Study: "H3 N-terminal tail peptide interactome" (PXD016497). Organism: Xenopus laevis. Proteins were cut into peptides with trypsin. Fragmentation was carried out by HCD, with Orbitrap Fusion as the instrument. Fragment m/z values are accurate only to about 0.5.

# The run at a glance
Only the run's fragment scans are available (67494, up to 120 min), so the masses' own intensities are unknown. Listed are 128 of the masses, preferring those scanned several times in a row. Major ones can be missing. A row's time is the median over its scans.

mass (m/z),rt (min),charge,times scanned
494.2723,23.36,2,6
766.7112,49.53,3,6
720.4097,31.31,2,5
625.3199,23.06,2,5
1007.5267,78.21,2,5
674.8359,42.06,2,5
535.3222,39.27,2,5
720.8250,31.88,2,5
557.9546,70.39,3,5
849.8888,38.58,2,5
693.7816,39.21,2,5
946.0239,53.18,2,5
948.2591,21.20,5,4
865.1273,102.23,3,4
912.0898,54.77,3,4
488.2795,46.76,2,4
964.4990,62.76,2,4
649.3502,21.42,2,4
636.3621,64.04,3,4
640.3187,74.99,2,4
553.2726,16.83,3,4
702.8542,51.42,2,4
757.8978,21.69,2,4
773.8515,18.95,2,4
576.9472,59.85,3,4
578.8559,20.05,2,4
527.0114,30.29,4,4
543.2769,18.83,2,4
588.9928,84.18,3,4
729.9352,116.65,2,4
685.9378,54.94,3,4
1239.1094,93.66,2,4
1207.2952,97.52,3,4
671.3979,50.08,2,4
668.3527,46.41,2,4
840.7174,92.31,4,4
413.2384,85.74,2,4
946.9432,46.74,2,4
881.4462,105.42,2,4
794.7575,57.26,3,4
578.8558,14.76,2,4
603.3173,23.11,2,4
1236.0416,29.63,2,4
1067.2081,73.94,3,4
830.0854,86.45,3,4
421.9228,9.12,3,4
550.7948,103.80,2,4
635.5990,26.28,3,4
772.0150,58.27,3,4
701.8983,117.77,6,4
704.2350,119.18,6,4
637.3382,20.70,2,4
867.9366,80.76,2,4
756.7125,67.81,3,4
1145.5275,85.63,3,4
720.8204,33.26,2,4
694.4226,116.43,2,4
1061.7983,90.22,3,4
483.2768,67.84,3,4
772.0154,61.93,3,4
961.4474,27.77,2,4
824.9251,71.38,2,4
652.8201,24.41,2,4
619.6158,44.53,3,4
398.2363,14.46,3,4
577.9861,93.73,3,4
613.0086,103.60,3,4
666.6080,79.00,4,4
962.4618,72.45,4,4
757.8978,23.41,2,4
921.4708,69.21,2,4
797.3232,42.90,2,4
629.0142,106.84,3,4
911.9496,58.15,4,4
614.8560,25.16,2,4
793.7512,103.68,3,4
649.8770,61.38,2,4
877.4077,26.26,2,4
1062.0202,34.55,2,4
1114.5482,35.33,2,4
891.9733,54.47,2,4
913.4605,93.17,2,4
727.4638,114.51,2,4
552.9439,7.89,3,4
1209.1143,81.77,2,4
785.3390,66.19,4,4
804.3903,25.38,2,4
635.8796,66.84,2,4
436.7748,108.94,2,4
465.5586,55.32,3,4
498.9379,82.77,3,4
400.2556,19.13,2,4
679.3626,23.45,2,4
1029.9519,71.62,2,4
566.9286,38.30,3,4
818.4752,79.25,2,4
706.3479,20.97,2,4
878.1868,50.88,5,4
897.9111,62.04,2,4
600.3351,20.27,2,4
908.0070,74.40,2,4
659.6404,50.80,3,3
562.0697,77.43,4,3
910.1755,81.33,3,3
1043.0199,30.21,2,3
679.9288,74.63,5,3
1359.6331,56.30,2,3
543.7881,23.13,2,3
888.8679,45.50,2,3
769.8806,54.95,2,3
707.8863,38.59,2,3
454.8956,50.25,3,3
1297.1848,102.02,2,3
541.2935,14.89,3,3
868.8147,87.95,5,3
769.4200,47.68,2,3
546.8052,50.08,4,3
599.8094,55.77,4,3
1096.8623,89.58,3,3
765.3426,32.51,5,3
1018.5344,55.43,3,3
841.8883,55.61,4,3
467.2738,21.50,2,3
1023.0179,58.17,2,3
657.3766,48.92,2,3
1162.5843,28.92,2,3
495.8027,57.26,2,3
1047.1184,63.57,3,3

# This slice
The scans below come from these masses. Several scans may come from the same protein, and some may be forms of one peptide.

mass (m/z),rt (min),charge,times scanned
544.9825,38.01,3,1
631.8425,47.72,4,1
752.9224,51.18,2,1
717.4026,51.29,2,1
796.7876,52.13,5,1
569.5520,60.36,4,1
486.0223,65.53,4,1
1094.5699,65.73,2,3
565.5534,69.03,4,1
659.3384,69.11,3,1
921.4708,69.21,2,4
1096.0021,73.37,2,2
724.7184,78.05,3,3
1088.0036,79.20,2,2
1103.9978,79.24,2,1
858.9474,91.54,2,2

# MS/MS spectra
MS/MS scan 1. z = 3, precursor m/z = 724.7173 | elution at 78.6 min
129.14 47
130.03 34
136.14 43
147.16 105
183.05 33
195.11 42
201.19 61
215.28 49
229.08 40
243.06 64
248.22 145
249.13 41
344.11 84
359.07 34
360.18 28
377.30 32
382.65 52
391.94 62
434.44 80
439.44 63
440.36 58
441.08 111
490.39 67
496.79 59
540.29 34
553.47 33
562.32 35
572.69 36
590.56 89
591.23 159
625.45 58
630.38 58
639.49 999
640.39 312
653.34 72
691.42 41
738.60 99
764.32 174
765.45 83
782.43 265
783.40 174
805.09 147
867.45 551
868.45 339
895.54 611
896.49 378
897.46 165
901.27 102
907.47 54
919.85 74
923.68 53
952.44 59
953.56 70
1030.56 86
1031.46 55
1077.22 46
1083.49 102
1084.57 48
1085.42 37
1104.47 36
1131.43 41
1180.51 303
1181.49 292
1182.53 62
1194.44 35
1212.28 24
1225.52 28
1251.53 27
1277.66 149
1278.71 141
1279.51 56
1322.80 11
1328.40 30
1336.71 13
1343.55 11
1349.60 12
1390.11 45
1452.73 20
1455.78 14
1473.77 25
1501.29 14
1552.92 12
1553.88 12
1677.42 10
Peak annotations: y1 +K (147.16) | y2 +T (248.22) | y3 +E (377.30) | y4 +L (490.39) | y8 (952.44) | y9 +M (1083.49) | y10 +P (1180.51) | y10^2 (591.23) | y11 +P (1277.66) | y11^2 (639.49) | b2 +IE (243.06) | b5 +GRP (553.47) | b8 +GAT (782.43) | b8^2 (391.94) | b9 +L (895.54) | b10^2 +P (496.79) | y1-18 (129.14) | y11-18^2 (630.38) | y13-18 (1473.77) | b8-18 (764.32) | a7 (653.34) | a9 (867.45) | b8+i (783.40) | b9+i (896.49) | y9+i (1084.57) | y11+i (1278.71)
Top candidate: IEGRPGATLPPMDFSILETK (99%)
Source protein: Pyruvate carboxylase (LOC108715122, A0A1L8GCZ4)

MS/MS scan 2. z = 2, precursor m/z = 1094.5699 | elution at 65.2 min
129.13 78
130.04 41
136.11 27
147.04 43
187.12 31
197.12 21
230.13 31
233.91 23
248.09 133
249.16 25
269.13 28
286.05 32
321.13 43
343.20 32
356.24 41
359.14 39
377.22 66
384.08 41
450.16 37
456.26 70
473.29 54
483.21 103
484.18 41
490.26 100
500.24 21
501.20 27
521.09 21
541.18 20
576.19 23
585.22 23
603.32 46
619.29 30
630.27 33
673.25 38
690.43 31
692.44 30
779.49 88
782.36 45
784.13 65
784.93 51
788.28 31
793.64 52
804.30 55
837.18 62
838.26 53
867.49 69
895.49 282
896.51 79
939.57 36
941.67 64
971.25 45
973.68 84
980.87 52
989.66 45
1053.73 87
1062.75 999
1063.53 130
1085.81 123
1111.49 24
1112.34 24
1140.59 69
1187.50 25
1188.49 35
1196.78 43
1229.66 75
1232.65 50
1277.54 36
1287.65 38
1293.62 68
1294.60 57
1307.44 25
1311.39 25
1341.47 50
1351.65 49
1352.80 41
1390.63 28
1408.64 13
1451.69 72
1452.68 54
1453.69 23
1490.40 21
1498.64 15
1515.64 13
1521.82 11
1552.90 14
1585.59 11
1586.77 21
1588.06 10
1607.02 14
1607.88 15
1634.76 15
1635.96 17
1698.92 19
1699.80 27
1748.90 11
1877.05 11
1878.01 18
Relative to scan 1, the neutral mass is about 16.00 Da heavier. Shared peaks include scan 1's b8, b9, y1, y2, y3 and y4. Shifted by that mass: scan 1's y11 to 1293.62.
Peak annotations: y1 +K (147.04) | y2 +T (248.09) | y3 +E (377.22) | y4 +L (490.26) | y5 +I (603.32) | y6 +S (690.43) | y11 (1293.62) | y18^2 (973.68) | b4 (456.26) | b8 (782.36) | b9 +L (895.49) | b13 (1351.65) | b14 +F (1498.64) | b16 +SI (1698.92) | y1-18 (129.13) | y2-18 (230.13) | y3-18 (359.14) | y4-17 (473.29) | a9 (867.49) | p-18^2 (1085.81) | b9+i (896.51) | y11+i (1294.60) | b13+i (1352.80)
Top candidate: IEGRPGATLPPM[+15.9949]DFSILETK (99%)
Source protein: Pyruvate carboxylase (LOC108715122, A0A1L8GCZ4)

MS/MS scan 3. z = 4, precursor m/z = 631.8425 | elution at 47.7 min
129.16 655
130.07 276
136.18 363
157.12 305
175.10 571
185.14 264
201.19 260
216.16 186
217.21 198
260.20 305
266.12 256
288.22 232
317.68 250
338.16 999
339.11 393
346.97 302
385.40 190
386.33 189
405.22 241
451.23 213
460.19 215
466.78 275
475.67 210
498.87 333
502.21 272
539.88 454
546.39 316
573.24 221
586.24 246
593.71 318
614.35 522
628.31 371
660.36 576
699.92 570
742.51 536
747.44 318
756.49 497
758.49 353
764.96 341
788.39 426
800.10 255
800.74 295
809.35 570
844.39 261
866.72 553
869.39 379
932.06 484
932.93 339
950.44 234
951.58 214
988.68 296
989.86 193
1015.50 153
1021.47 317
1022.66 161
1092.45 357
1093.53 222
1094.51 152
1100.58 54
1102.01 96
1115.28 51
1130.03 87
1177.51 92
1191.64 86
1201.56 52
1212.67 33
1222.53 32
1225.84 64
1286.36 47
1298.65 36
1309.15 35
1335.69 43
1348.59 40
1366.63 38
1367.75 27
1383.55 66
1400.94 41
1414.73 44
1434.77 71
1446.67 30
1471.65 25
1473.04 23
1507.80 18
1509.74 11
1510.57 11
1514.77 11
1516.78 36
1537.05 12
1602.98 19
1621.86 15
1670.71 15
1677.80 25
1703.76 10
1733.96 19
Peak annotations: y1 +R (175.10) | y3 +AT (346.97) | y4 +L (460.19) | y5 +L (573.24) | y6 +S (660.36) | y7 +Q (788.39) | y9^2 +AH (498.87) | y12 +FRD (1414.73) | y13^2 +T (758.49) | y14^2 +T (809.35) | y14^3 (539.88) | y15^2 +D (866.72) | y16^2 +M (932.06) | y17^2 +L (988.68) | y19^2 +LL (1102.01) | y20^2 +G (1130.03) | b2 +HK (266.12) | b13^2 (764.96) | b14^2 +A (800.74) | b15^2 +H (869.39) | y1-18 (157.12)
Top candidate: HKGLLLMDTTFRDAHQSLLATR (99%)
Source protein: Pyruvate carboxylase (LOC108715122, A0A1L8GCZ4)

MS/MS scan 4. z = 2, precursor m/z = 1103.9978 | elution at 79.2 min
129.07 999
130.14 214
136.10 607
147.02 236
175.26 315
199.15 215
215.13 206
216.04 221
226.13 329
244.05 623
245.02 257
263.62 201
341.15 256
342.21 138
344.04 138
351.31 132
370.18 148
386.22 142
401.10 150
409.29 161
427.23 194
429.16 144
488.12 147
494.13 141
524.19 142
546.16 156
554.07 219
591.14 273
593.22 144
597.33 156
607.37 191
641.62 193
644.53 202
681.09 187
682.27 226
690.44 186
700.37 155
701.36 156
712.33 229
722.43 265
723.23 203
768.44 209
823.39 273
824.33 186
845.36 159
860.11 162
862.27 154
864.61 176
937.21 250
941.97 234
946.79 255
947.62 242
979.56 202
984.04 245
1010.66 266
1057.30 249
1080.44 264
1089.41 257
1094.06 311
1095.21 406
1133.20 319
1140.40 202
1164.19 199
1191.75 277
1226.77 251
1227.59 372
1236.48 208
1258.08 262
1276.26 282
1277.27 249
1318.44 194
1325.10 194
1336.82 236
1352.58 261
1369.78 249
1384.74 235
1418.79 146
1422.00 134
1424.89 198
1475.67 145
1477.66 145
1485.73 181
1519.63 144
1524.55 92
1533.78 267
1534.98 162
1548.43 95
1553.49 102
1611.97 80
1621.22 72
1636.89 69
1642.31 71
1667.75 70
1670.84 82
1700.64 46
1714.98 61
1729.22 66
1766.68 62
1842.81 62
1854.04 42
Peak annotations: y1 +K (147.02) | y2 +P (244.05) | y4 +M[+15.9949]Y (554.07) | y11^2 (644.53) | y12 +P (1384.74) | y13 +T (1485.73) | b2 +SK (216.04) | b4 +YD (494.13) | b6 +DI (722.43) | b7 +T (823.39) | y1-18 (129.07) | y2-18 (226.13) | y5-18 (607.37) | b2-17 (199.15) | b5-18 (591.14) | b15-17 (1636.89) | a3 (351.31) | p-18^2 (1095.21) | imm Y (136.10) | b7+i (824.33)
Top candidate: SKYDDITPEDIM[+15.9949]SAAM[+15.9949]YPK (99%)
Source protein: Pyruvate carboxylase (LOC108715122, A0A1L8GCZ4)

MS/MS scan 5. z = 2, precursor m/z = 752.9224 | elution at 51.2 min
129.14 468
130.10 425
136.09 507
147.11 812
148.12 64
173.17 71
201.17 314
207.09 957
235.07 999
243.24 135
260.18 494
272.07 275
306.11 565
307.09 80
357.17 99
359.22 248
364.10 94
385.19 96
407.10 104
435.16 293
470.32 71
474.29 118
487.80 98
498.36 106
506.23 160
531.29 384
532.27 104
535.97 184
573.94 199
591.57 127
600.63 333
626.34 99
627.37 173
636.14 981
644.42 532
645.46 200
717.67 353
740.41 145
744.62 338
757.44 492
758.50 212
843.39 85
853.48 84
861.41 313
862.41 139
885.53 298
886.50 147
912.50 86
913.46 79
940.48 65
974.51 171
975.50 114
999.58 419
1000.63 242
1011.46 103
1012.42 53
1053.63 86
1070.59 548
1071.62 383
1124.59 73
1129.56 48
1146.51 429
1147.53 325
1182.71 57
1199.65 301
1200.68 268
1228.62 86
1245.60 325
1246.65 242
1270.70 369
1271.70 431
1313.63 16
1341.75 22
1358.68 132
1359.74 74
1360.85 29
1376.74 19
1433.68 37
Peak annotations: y1 +K (147.11) | y2 +I (260.18) | y3 +V (359.22) | y4 +D (474.29) | y5 +G (531.29) | y6 +L (644.42) | y7 +I (757.44) | y8 +K (885.53) | y9 +N (999.58) | y10 +A (1070.59) | y10^2 (535.97) | y11 +E (1199.65) | y11^2 (600.63) | y12 +A (1270.70) | y12^2 (636.14) | y13 +Y (1433.68) | y13^2 (717.67) | b2 +AY (235.07) | b3 +A (306.11) | b4 +E (435.16) | b5 +A (506.23) | b8 +NKI (861.41) | b9 +L (974.51) | b9^2 (487.80) | b11 +GD (1146.51) | b11^2 (573.94) | b12 +V (1245.60) | b13 +I (1358.68) | y1-18 (129.14) | y2-17 (243.24) | y6-18 (626.34) | y6-17 (627.37) | y7-17 (740.41) | y10-17 (1053.63) | y11-17 (1182.71) | b8-18 (843.39) | b11-17 (1129.56) | b12-17 (1228.62) | b13-17 (1341.75) | a2 (207.09) | a4 (407.10) | imm Y (136.09) | y5+i (532.27) | y6+i (645.46) | y7+i (758.50) | b8+i (862.41) | y8+i (886.50) | b9+i (975.50) | y9+i (1000.63) | y10+i (1071.62) | b11+i (1147.53) | y11+i (1200.68) | b12+i (1246.65) | b13+i (1359.74)
Top candidate: AYAEANKILGDVIK (99%)
Source protein: Pyruvate carboxylase (LOC108715122, A0A1L8GCZ4)

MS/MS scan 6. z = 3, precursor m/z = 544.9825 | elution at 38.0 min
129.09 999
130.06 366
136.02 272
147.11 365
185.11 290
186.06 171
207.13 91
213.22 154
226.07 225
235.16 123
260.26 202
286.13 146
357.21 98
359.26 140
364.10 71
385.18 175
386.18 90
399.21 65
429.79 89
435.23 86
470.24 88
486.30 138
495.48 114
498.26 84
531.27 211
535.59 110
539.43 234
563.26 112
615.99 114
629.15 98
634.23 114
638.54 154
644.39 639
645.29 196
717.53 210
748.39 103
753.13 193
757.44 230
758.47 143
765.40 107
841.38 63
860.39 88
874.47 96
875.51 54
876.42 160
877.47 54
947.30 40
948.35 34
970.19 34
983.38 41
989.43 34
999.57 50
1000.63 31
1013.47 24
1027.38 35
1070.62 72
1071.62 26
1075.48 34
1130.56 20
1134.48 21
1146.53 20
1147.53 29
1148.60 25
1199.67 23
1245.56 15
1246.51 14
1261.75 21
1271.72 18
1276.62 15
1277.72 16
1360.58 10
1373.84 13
Against scan 5, the neutral mass is about 128.10 Da heavier. Recurring here: scan 5's y3, y5, y6, y7, y9, y10, y11 and y13^2. Moved by the same mass: scan 5's b4 to 563.26 (b5 here), b5 to 634.23 (b6 here), b8 to 989.43 (b9 here), b12 to 1373.84 (b13 here).
Peak annotations: y1 +K (147.11) | y2 +I (260.26) | y3 +V (359.26) | y5 +GD (531.27) | y6 +L (644.39) | y7 +I (757.44) | y9 +NK (999.57) | y10 +A (1070.62) | y11 +E (1199.67) | y13^2 +YA (717.53) | y14^2 +A (753.13) | b5 (563.26) | b6 +A (634.23) | b7 +N (748.39) | b8 +K (876.42) | b9 +I (989.43) | b9^2 (495.48) | b13 (1373.84) | y1-18 (129.09) | b8-18^2 (429.79) | b9-18^2 (486.30) | imm Y (136.02) | y6+i (645.29) | y7+i (758.47) | b8+i (877.47) | y9+i (1000.63) | y10+i (1071.62)
Top candidate: KAYAEANKILGDVIK (99%)
Source protein: Pyruvate carboxylase (LOC108715122, A0A1L8GCZ4)

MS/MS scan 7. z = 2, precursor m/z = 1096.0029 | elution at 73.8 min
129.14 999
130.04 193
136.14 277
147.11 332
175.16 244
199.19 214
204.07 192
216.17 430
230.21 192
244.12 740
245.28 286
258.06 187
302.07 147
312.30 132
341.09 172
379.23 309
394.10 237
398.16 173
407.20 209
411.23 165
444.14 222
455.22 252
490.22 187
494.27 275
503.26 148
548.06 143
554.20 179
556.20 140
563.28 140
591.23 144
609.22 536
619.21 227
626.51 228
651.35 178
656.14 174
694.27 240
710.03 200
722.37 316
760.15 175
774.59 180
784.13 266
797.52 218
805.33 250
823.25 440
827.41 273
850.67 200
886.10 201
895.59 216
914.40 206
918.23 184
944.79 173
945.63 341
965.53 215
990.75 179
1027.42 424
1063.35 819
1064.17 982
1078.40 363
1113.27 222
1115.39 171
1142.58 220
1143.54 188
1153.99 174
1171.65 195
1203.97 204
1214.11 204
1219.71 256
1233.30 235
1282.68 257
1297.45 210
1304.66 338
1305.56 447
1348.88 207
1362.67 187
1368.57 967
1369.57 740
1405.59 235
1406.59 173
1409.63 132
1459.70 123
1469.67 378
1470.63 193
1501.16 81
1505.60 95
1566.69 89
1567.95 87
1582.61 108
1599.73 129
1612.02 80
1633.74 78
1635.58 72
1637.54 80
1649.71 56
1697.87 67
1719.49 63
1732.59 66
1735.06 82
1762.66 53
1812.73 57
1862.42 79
Compared with scan 4, the neutral mass is about 15.99 Da lighter. Recurring here: scan 4's b2, b4, b6, b7, y1, y2 and y4. Shifted by that mass: that scan's y12 to 1368.57, y13 to 1469.67.
Peak annotations: y1 +K (147.11) | y2 +P (244.12) | y3 +Y (407.20) | y4 +M[+15.9949] (554.20) | y8 (914.40) | y9 +I (1027.42) | y10 +D (1142.58) | y12 +PE (1368.57) | y13 +T (1469.67) | y14 +I (1582.61) | y15 +D (1697.87) | y16 +D (1812.73) | b2 +SK (216.17) | b3 +Y (379.23) | b4 +D (494.27) | b5 +D (609.22) | b6 +I (722.37) | b7 +T (823.25) | b14 (1566.69) | y1-18 (129.14) | b2-17 (199.19) | b5-18 (591.23) | b7-18 (805.33) | a6 (694.27) | imm Y (136.14) | y10+i (1143.54) | y12+i (1369.57) | y13+i (1470.63)
Top candidate: SKYDDITPEDIMSAAM[+15.9949]YPK (98%)
Source protein: Pyruvate carboxylase (LOC108715122, A0A1L8GCZ4)

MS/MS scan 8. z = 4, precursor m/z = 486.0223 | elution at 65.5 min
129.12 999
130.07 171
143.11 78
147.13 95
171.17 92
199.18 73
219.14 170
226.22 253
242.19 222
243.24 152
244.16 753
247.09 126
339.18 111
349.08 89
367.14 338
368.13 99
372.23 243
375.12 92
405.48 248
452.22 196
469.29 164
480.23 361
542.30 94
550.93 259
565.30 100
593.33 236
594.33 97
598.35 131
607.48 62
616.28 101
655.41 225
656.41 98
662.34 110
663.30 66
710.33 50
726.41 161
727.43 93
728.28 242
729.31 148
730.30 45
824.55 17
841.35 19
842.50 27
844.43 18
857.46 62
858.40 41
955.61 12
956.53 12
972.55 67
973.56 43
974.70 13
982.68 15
Peak annotations: y1 +K (147.13) | y2 +P (244.16) | y3 +K (372.23) | y5 +LL (598.35) | y6 +G (655.41) | y7 +A (726.41) | y8 +M (857.46) | y9 +D (972.55) | y10^2 +K (550.93) | y11^2 +I (607.48) | y11^3 (405.48) | b2 +AG (129.12) | b4 +TH (367.14) | b5 +I (480.23) | b6 +L (593.33) | b7 +C[+31.9898] (728.28) | b8 +I (841.35) | y2-18 (226.22) | b4-18 (349.08) | b7-18 (710.33) | a4 (339.18) | a5 (452.22) | a6 or y15-18^3 (565.30) | b4+i (368.13) | b6+i (594.33) | y6+i (656.41) | y7+i (727.43) | b7+i (729.31) | y8+i (858.40) | y9+i (973.56)
Top candidate: AGTHILC[+31.9898]IKDMAGLLKPK (90%)
Source protein: Pyruvate carboxylase (LOC108715122, A0A1L8GCZ4)

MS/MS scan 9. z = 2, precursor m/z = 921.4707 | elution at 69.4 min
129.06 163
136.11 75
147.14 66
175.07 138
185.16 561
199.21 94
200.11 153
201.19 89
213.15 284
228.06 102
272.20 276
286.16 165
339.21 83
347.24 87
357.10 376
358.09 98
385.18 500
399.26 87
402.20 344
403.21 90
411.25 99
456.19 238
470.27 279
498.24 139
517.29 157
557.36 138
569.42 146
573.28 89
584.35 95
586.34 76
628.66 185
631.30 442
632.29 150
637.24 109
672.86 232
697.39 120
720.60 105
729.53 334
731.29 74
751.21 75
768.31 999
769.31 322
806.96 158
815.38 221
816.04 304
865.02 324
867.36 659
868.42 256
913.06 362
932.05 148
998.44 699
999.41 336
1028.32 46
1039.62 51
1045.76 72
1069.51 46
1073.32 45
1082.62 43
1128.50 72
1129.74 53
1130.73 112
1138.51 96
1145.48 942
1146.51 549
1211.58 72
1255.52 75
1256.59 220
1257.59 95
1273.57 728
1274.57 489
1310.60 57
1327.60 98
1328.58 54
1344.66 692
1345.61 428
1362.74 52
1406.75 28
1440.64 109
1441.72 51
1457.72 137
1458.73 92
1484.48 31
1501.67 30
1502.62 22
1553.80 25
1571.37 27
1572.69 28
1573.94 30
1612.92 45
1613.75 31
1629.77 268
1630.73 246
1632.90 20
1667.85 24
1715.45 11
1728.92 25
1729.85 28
Peak annotations: y1 +R (175.07) | y3 +LN (402.20) | y4 +D (517.29) | y5 +N (631.30) | y6 +H (768.31) | y7 +V (867.36) | y8 +M (998.44) | y9 +F (1145.48) | y9^2 (573.28) | y10 +Q (1273.57) | y10^2 (637.24) | y11 +A (1344.66) | y11^2 (672.86) | y12 +L (1457.72) | y12^2 (729.53) | y13 +D (1572.69) | y14 +G (1629.77) | y14^2 (815.38) | y15 +V (1728.92) | y15^2 (865.02) | b2 +IV (213.15) | b4 +GD (385.18) | b5 +L (498.24) | b6 +A (569.42) | b7 +Q (697.39) | b11 (1211.58) | b13 +ND (1440.64) | b14 +L (1553.80) | b15 +N (1667.85) | y9-17 (1128.50) | y10-18 (1255.52) | y10-17 (1256.59) | y11-17 (1327.60) | a2 (185.16) | a5 (470.27) | y3+i (403.21) | y5+i (632.29) | y6+i (769.31) | y7+i (868.42) | y8+i (999.41) | y9+i (1146.51) | y10-17+i (1257.59) | y10+i (1274.57) | y11-17+i (1328.58) | y11+i (1345.61) | b13+i (1441.72) | y12+i (1458.73) | y14+i (1630.73) | y15+i (1729.85)
Top candidate: IVGDLAQFMVHNDLNR (99%)
Source protein: Pyruvate carboxylase (LOC108715122, A0A1L8GCZ4)

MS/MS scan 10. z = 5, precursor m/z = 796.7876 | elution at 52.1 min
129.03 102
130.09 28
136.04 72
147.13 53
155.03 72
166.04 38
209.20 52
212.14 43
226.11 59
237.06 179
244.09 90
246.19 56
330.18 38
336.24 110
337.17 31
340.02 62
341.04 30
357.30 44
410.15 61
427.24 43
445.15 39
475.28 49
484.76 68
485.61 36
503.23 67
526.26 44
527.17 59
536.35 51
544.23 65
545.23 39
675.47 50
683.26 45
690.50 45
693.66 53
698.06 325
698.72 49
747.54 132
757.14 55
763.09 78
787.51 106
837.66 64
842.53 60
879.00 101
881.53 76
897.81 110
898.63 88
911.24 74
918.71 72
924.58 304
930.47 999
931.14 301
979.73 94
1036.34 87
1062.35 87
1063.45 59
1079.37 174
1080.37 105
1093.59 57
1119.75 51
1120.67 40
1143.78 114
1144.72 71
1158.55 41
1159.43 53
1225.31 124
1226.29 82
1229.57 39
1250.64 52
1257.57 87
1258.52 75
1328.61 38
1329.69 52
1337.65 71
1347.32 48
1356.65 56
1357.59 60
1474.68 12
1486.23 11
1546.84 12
Peak annotations: y1 +K (147.13) | y2 +V (246.19) | y4 +KE (503.23) | y8^2 (475.28) | y10 +GL (1119.75) | y11 +M (1250.64) | y13 +HS (1474.68) | y17^2 (979.73) | y18^2 +L (1036.34) | y20^2 +TN (1143.78) | y21^2 +Y (1225.31) | y23^3 +GQ (879.00) | y24^3 +G (897.81) | y25^3 +P (930.47) | b4 (330.18) | b5 +D (445.15) | b6 +V (544.23) | b10 (1079.37) | y1-18 (129.03) | y3-18 (357.30) | b5-18 (427.24) | b6-18 (526.26) | b6-17 (527.17) | b13-18 (1328.61) | y25-18^3 or y25-17^3 (924.58) | imm Y (136.04) | b10+i (1080.37) | y10+i (1120.67)
Top candidate: SGNADVYENEIPGGQYTNLHFQAHSMGLGNKFKEVK (99%)
Source protein: Pyruvate carboxylase (LOC108715122, A0A1L8GCZ4)

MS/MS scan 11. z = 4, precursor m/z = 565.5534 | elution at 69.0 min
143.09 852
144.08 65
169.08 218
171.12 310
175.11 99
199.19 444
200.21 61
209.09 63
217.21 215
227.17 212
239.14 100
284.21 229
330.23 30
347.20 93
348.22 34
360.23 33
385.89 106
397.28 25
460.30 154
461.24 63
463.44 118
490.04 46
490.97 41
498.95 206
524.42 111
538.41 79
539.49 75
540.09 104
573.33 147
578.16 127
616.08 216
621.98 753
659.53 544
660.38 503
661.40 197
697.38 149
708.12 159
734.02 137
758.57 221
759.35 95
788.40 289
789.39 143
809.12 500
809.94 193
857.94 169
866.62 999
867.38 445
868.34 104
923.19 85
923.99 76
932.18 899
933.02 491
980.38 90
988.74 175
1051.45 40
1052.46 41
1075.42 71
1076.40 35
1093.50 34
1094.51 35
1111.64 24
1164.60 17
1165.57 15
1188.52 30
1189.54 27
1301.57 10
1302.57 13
Relative to scan 3, this peptide measures about 265.16 Da lighter. The peaks in common include scan 3's y6, y7, y9^2, y13^2, y14^2, y15^2, y16^2 and y17^2.
Peak annotations: y1 +R (175.11) | y3 +AT (347.20) | y4 +L (460.30) | y5 +L (573.33) | y6 +S (660.38) | y7 +Q (788.40) | y8^2 +H (463.44) | y9^2 +A (498.95) | y10 +D (1111.64) | y12^2 +FR (708.12) | y13^2 +T (758.57) | y14^2 +T (809.12) | y15^2 +D (866.62) | y15^3 (578.16) | y16^2 +M (932.18) | y16^3 (621.98) | y17^2 +L (988.74) | y18^3 +L (697.38) | b2 +GL (171.12) | b3 +L (284.21) | b4 +L (397.28) | b4^2 (199.19) | y3-17 (330.23) | y10-17 (1094.51) | y16-18^2 (923.19) | a2 (143.09) | y17^3 or b12-17^2 (659.53) | y15-17^2 or y15-18^2 (857.94) | y4+i (461.24) | y6+i (661.40) | y7+i (789.39)
Top candidate: GLLLMDTTFRDAHQSLLATR (99%)
Source protein: Pyruvate carboxylase (LOC108715122, A0A1L8GCZ4)

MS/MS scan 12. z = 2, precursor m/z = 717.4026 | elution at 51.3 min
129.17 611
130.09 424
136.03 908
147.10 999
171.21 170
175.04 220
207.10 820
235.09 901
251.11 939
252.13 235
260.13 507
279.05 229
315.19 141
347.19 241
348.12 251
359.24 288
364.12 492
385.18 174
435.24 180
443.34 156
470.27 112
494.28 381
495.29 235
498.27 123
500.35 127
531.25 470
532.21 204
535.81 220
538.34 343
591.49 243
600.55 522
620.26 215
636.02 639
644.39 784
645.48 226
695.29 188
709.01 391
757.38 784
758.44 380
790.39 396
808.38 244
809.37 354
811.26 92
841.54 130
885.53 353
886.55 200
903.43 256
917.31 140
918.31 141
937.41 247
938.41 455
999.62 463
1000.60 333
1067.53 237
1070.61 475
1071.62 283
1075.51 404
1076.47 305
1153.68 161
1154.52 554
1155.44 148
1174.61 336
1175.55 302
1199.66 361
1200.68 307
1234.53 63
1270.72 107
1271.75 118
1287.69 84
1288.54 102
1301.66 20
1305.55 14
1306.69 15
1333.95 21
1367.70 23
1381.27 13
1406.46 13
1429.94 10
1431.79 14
Against scan 5, the neutral mass is about 71.04 Da lighter. Shared peaks include scan 5's y8, y9, y10, y10^2, y11, y11^2, y12 and y12^2. Moved by the same mass: scan 5's b3 to 235.09 (b2 here), b4 to 364.12 (b3 here), b5 to 435.24 (b4 here), b8 to 790.39 (b7 here), b9 to 903.43 (b8 here).
Peak annotations: y1 +K (147.10) | y2 +I (260.13) | y3 +V (359.24) | y5 +GD (531.25) | y6 +L (644.39) | y7 +I (757.38) | y8 +K (885.53) | y9 +N (999.62) | y9^2 (500.35) | y10 +A (1070.61) | y10^2 (535.81) | y11 +E (1199.66) | y11^2 (600.55) | y12 +A (1270.72) | y12^2 (636.02) | b2 +YA (235.09) | b3 +E (364.12) | b4 +A (435.24) | b7 +NKI (790.39) | b8 +L (903.43) | b10 +GD (1075.51) | b10^2 (538.34) | b11 +V (1174.61) | b12 +I (1287.69) | y1-18 (129.17) | y11-18^2 (591.49) | a2 (207.10) | y8^2 or b8-18^2 (443.34) | y6+i (645.48) | y7+i (758.44) | y8+i (886.55) | y9+i (1000.60) | y10+i (1071.62) | b10+i (1076.47) | b11+i (1175.55) | y11+i (1200.68)
Top candidate: YAEANKILGDVIK (99%)
Source protein: Pyruvate carboxylase (LOC108715122, A0A1L8GCZ4)

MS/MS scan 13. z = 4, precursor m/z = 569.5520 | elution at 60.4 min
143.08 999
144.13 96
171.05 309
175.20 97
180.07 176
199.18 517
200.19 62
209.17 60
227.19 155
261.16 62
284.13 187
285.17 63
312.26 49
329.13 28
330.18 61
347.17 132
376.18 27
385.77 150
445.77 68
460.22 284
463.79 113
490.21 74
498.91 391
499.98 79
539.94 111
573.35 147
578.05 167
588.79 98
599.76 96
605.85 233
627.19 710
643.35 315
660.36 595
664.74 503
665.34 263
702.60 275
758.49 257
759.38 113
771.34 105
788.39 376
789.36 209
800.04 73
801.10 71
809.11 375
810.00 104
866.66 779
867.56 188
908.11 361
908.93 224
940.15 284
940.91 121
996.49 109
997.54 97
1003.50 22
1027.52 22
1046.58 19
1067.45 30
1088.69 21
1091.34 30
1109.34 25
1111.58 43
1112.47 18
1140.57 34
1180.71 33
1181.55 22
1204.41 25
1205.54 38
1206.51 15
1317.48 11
Against scan 11, the neutral mass is about 15.99 Da heavier. Shared peaks include that scan's y6, y7, y9^2, y10, y13^2, y14^2, y15^2 and y15^3. Shifted by that mass, divided by the ion's charge: that scan's y16^2 to 940.15, y16^3 to 627.19, y18^3 to 702.60.
Peak annotations: y1 +R (175.20) | y3 +AT (347.17) | y4 +L (460.22) | y5 +L (573.35) | y6 +S (660.36) | y7 +Q (788.39) | y9 +AH (996.49) | y9^2 (498.91) | y10 +D (1111.58) | y13^2 +TFR (758.49) | y14^2 +T (809.11) | y15^2 +D (866.66) | y15^3 (578.05) | y16^2 +M[+15.9949] (940.15) | y16^3 (627.19) | y17^3 +L (664.74) | y18^3 +L (702.60) | b2 +GL (171.05) | b3 +L (284.13) | b4^2 +L (199.18) | b16^2 (908.11) | y3-18 (329.13) | y6-17 (643.35) | y7-17 (771.34) | a2 (143.08) | y7+i (789.36) | y10+i (1112.47)
Top candidate: GLLLM[+15.9949]DTTFRDAHQSLLATR (99%)
Source protein: Pyruvate carboxylase (LOC108715122, A0A1L8GCZ4)

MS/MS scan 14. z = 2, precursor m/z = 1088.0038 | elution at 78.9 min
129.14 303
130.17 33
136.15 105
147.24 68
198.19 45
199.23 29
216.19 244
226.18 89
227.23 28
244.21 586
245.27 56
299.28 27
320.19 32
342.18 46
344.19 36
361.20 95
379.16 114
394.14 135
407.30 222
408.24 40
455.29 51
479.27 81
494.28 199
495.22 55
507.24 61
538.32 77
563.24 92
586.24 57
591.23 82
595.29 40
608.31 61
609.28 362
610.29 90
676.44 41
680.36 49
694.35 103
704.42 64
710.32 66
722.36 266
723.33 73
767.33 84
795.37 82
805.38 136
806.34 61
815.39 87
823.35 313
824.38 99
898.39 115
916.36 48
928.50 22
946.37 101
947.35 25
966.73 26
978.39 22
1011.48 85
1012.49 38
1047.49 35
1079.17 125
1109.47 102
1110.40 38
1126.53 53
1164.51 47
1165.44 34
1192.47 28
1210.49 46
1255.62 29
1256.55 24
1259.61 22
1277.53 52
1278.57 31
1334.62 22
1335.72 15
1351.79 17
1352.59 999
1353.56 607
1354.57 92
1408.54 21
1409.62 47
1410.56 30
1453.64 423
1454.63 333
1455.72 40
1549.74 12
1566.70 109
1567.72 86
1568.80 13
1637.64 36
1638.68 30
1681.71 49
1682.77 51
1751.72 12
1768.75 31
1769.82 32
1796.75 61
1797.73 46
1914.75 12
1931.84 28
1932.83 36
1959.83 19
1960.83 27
Compared with scan 7, this peptide measures about 16.00 Da lighter. Shared peaks include scan 7's b2, b3, b4, b6, b7, y1, y2 and y3. Moved by the same mass: that scan's y4 to 538.32, y8 to 898.39, y9 to 1011.48, y10 to 1126.53, y12 to 1352.59.
Peak annotations: y1 +K (147.24) | y2 +P (244.21) | y3 +Y (407.30) | y4 +M (538.32) | y6 +AA (680.36) | y7 +S (767.33) | y8 +M (898.39) | y9 +I (1011.48) | y10 +D (1126.53) | y11 +E (1255.62) | y12 +P (1352.59) | y13 +T (1453.64) | y15 +DI (1681.71) | y16 +D (1796.75) | y17 +Y (1959.83) | b2 +SK (216.19) | b3 +Y (379.16) | b4 +D (494.28) | b6 +DI (722.36) | b7 +T (823.35) | b10 +PED (1164.51) | b11 +I (1277.53) | b12 +M (1408.54) | b15 +SAA (1637.64) | b16 +M (1768.75) | b17 +Y (1931.84) | y1-18 (129.14) | y2-18 (226.18) | y10-17 (1109.47) | y12-18 (1334.62) | b2-18 (198.19) | b3-18 (361.20) | b5-18 (591.23) | b6-18 (704.42) | b7-18 (805.38) | b11-18 (1259.61) | b16-17 (1751.72) | b17-17 (1914.75) | a6 (694.35) | a7 (795.37) | y5 or b5 (609.28) | y14 or b14 (1566.70) | p-18^2 (1079.17) | imm Y (136.15) | y3+i (408.24) | b4+i (495.22) | b6+i (723.33) | b7+i (824.38) | y9+i (1012.49) | y10-17+i (1110.40) | b10+i (1165.44) | y11+i (1256.55) | b11+i (1278.57) | y12+i (1353.56) | y13+i (1454.63) | b15+i (1638.68) | y15+i (1682.77) | b16+i (1769.82) | y16+i (1797.73) | b17+i (1932.83) | y17+i (1960.83)
Top candidate: SKYDDITPEDIMSAAMYPK (99%)
Source protein: Pyruvate carboxylase (LOC108715122, A0A1L8GCZ4)

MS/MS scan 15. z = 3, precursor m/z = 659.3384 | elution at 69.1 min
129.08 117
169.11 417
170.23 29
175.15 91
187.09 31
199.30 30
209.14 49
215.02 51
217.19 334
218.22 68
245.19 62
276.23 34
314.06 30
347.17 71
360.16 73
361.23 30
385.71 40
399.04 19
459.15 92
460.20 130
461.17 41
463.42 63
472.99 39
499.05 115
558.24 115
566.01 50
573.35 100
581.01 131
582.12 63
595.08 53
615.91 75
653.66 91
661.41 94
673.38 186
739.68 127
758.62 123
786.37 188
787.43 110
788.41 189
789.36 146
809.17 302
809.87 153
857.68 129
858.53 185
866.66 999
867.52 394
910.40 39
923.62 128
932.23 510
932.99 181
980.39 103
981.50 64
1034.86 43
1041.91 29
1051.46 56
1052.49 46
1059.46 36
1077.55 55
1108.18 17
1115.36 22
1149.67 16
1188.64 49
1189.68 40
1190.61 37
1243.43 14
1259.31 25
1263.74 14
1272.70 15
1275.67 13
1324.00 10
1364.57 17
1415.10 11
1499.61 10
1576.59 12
Compared with scan 11, this peptide measures about 283.19 Da lighter. Shared peaks include scan 11's y4, y5, y7, y8^2, y9^2, y14^2, y15^2 and y16^2.
Peak annotations: y1 +R (175.15) | y2 +T (276.23) | y3 +A (347.17) | y4 +L (460.20) | y5 +L (573.35) | y7 +QS (788.41) | y8^2 +H (463.42) | y9^2 +A (499.05) | y14^2 (809.17) | y15^2 +D (866.66) | y16^2 +M (932.23) | b2 +LM (245.19) | b3 +D (360.16) | b8 (980.39) | b9 +A (1051.46) | b10 +H (1188.64) | b10^2 (595.08) | y15-18^2 (857.68) | a2 (217.19) | y13^2 or b13^2 (758.62) | p-18^3 (653.66) | b8+i (981.50) | b9+i (1052.49) | b10+i (1189.68)
Top candidate: LMDTTFRDAHQSLLATR (99%)
Source protein: Pyruvate carboxylase (LOC108715122, A0A1L8GCZ4)

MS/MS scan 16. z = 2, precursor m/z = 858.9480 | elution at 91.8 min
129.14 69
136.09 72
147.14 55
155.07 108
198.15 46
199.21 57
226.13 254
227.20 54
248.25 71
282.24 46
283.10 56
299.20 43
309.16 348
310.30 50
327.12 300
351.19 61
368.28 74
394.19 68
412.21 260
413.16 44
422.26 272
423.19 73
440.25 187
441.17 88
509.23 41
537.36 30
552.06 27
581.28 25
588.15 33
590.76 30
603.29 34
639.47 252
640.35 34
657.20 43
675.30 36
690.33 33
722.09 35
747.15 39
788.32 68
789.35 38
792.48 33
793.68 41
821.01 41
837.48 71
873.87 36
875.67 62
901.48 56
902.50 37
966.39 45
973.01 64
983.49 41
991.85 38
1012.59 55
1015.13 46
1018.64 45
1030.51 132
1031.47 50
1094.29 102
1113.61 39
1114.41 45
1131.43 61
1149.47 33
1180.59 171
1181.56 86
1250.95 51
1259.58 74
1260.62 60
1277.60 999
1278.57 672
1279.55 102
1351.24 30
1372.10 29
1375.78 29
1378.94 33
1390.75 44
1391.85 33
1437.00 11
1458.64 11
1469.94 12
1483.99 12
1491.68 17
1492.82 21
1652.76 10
Relative to scan 1, the neutral mass is about 455.25 Da lighter. The peaks in common include scan 1's y1, y2, y10, y10^2, y11 and y11^2. Shifted by that mass: that scan's b8 to 327.12 (b4 here), b9 to 440.25 (b5 here).
Peak annotations: y1 +K (147.14) | y2 +T (248.25) | y5 +ILE (603.29) | y6 +S (690.33) | y7 +F (837.48) | y10 +PMD (1180.59) | y10^2 (590.76) | y11 +P (1277.60) | y11^2 (639.47) | y12 +L (1390.75) | y13 +T (1491.68) | b2 +PG (155.07) | b3 +A (226.13) | b4 +T (327.12) | b5 +L (440.25) | b6 +P (537.36) | b11 (1114.41) | y1-18 (129.14) | y11-18 (1259.58) | b4-18 (309.16) | b5-18 (422.26) | a3 (198.15) | a4 (299.20) | a5 (412.21) | a6 (509.23) | y10+i (1181.56) | y11+i (1278.57) | y12+i (1391.85)
Top candidate: PGATLPPMDFSILETK (99%)
Source protein: Pyruvate carboxylase (LOC108715122, A0A1L8GCZ4)

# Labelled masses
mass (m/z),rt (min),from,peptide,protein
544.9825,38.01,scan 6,KAYAEANKILGDVIK,Pyruvate carboxylase (A0A1L8GCZ4)
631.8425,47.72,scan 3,HKGLLLMDTTFRDAHQSLLATR,Pyruvate carboxylase (A0A1L8GCZ4)
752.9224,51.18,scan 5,AYAEANKILGDVIK,Pyruvate carboxylase (A0A1L8GCZ4)
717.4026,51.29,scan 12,YAEANKILGDVIK,Pyruvate carboxylase (A0A1L8GCZ4)
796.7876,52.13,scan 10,SGNADVYENEIPGGQYTNLHFQAHSMGLGNKFKEVK,Pyruvate carboxylase (A0A1L8GCZ4)
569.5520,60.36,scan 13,GLLLM[+15.9949]DTTFRDAHQSLLATR,Pyruvate carboxylase (A0A1L8GCZ4)
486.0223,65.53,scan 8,AGTHILC[+31.9898]IKDMAGLLKPK,Pyruvate carboxylase (A0A1L8GCZ4)
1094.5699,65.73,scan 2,IEGRPGATLPPM[+15.9949]DFSILETK,Pyruvate carboxylase (A0A1L8GCZ4)
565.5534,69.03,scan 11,GLLLMDTTFRDAHQSLLATR,Pyruvate carboxylase (A0A1L8GCZ4)
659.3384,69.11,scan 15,LMDTTFRDAHQSLLATR,Pyruvate carboxylase (A0A1L8GCZ4)
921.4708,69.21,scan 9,IVGDLAQFMVHNDLNR,Pyruvate carboxylase (A0A1L8GCZ4)
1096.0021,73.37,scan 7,SKYDDITPEDIMSAAM[+15.9949]YPK,Pyruvate carboxylase (A0A1L8GCZ4)
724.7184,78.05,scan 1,IEGRPGATLPPMDFSILETK,Pyruvate carboxylase (A0A1L8GCZ4)
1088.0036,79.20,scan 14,SKYDDITPEDIMSAAMYPK,Pyruvate carboxylase (A0A1L8GCZ4)
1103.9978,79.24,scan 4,SKYDDITPEDIM[+15.9949]SAAM[+15.9949]YPK,Pyruvate carboxylase (A0A1L8GCZ4)
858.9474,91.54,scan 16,PGATLPPMDFSILETK,Pyruvate carboxylase (A0A1L8GCZ4)

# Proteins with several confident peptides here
- Scans 1, 2, 3, 4, 5, 6, 7, 8, 9, 10, 11, 12, 13, 14, 15 and 16: 12 peptides of Pyruvate carboxylase (LOC108715122, A0A1L8GCZ4). These scans cover residues 560-581, 733-750, 856-906, 913-928, 974-993 and 996-1014 of its 1177 residues.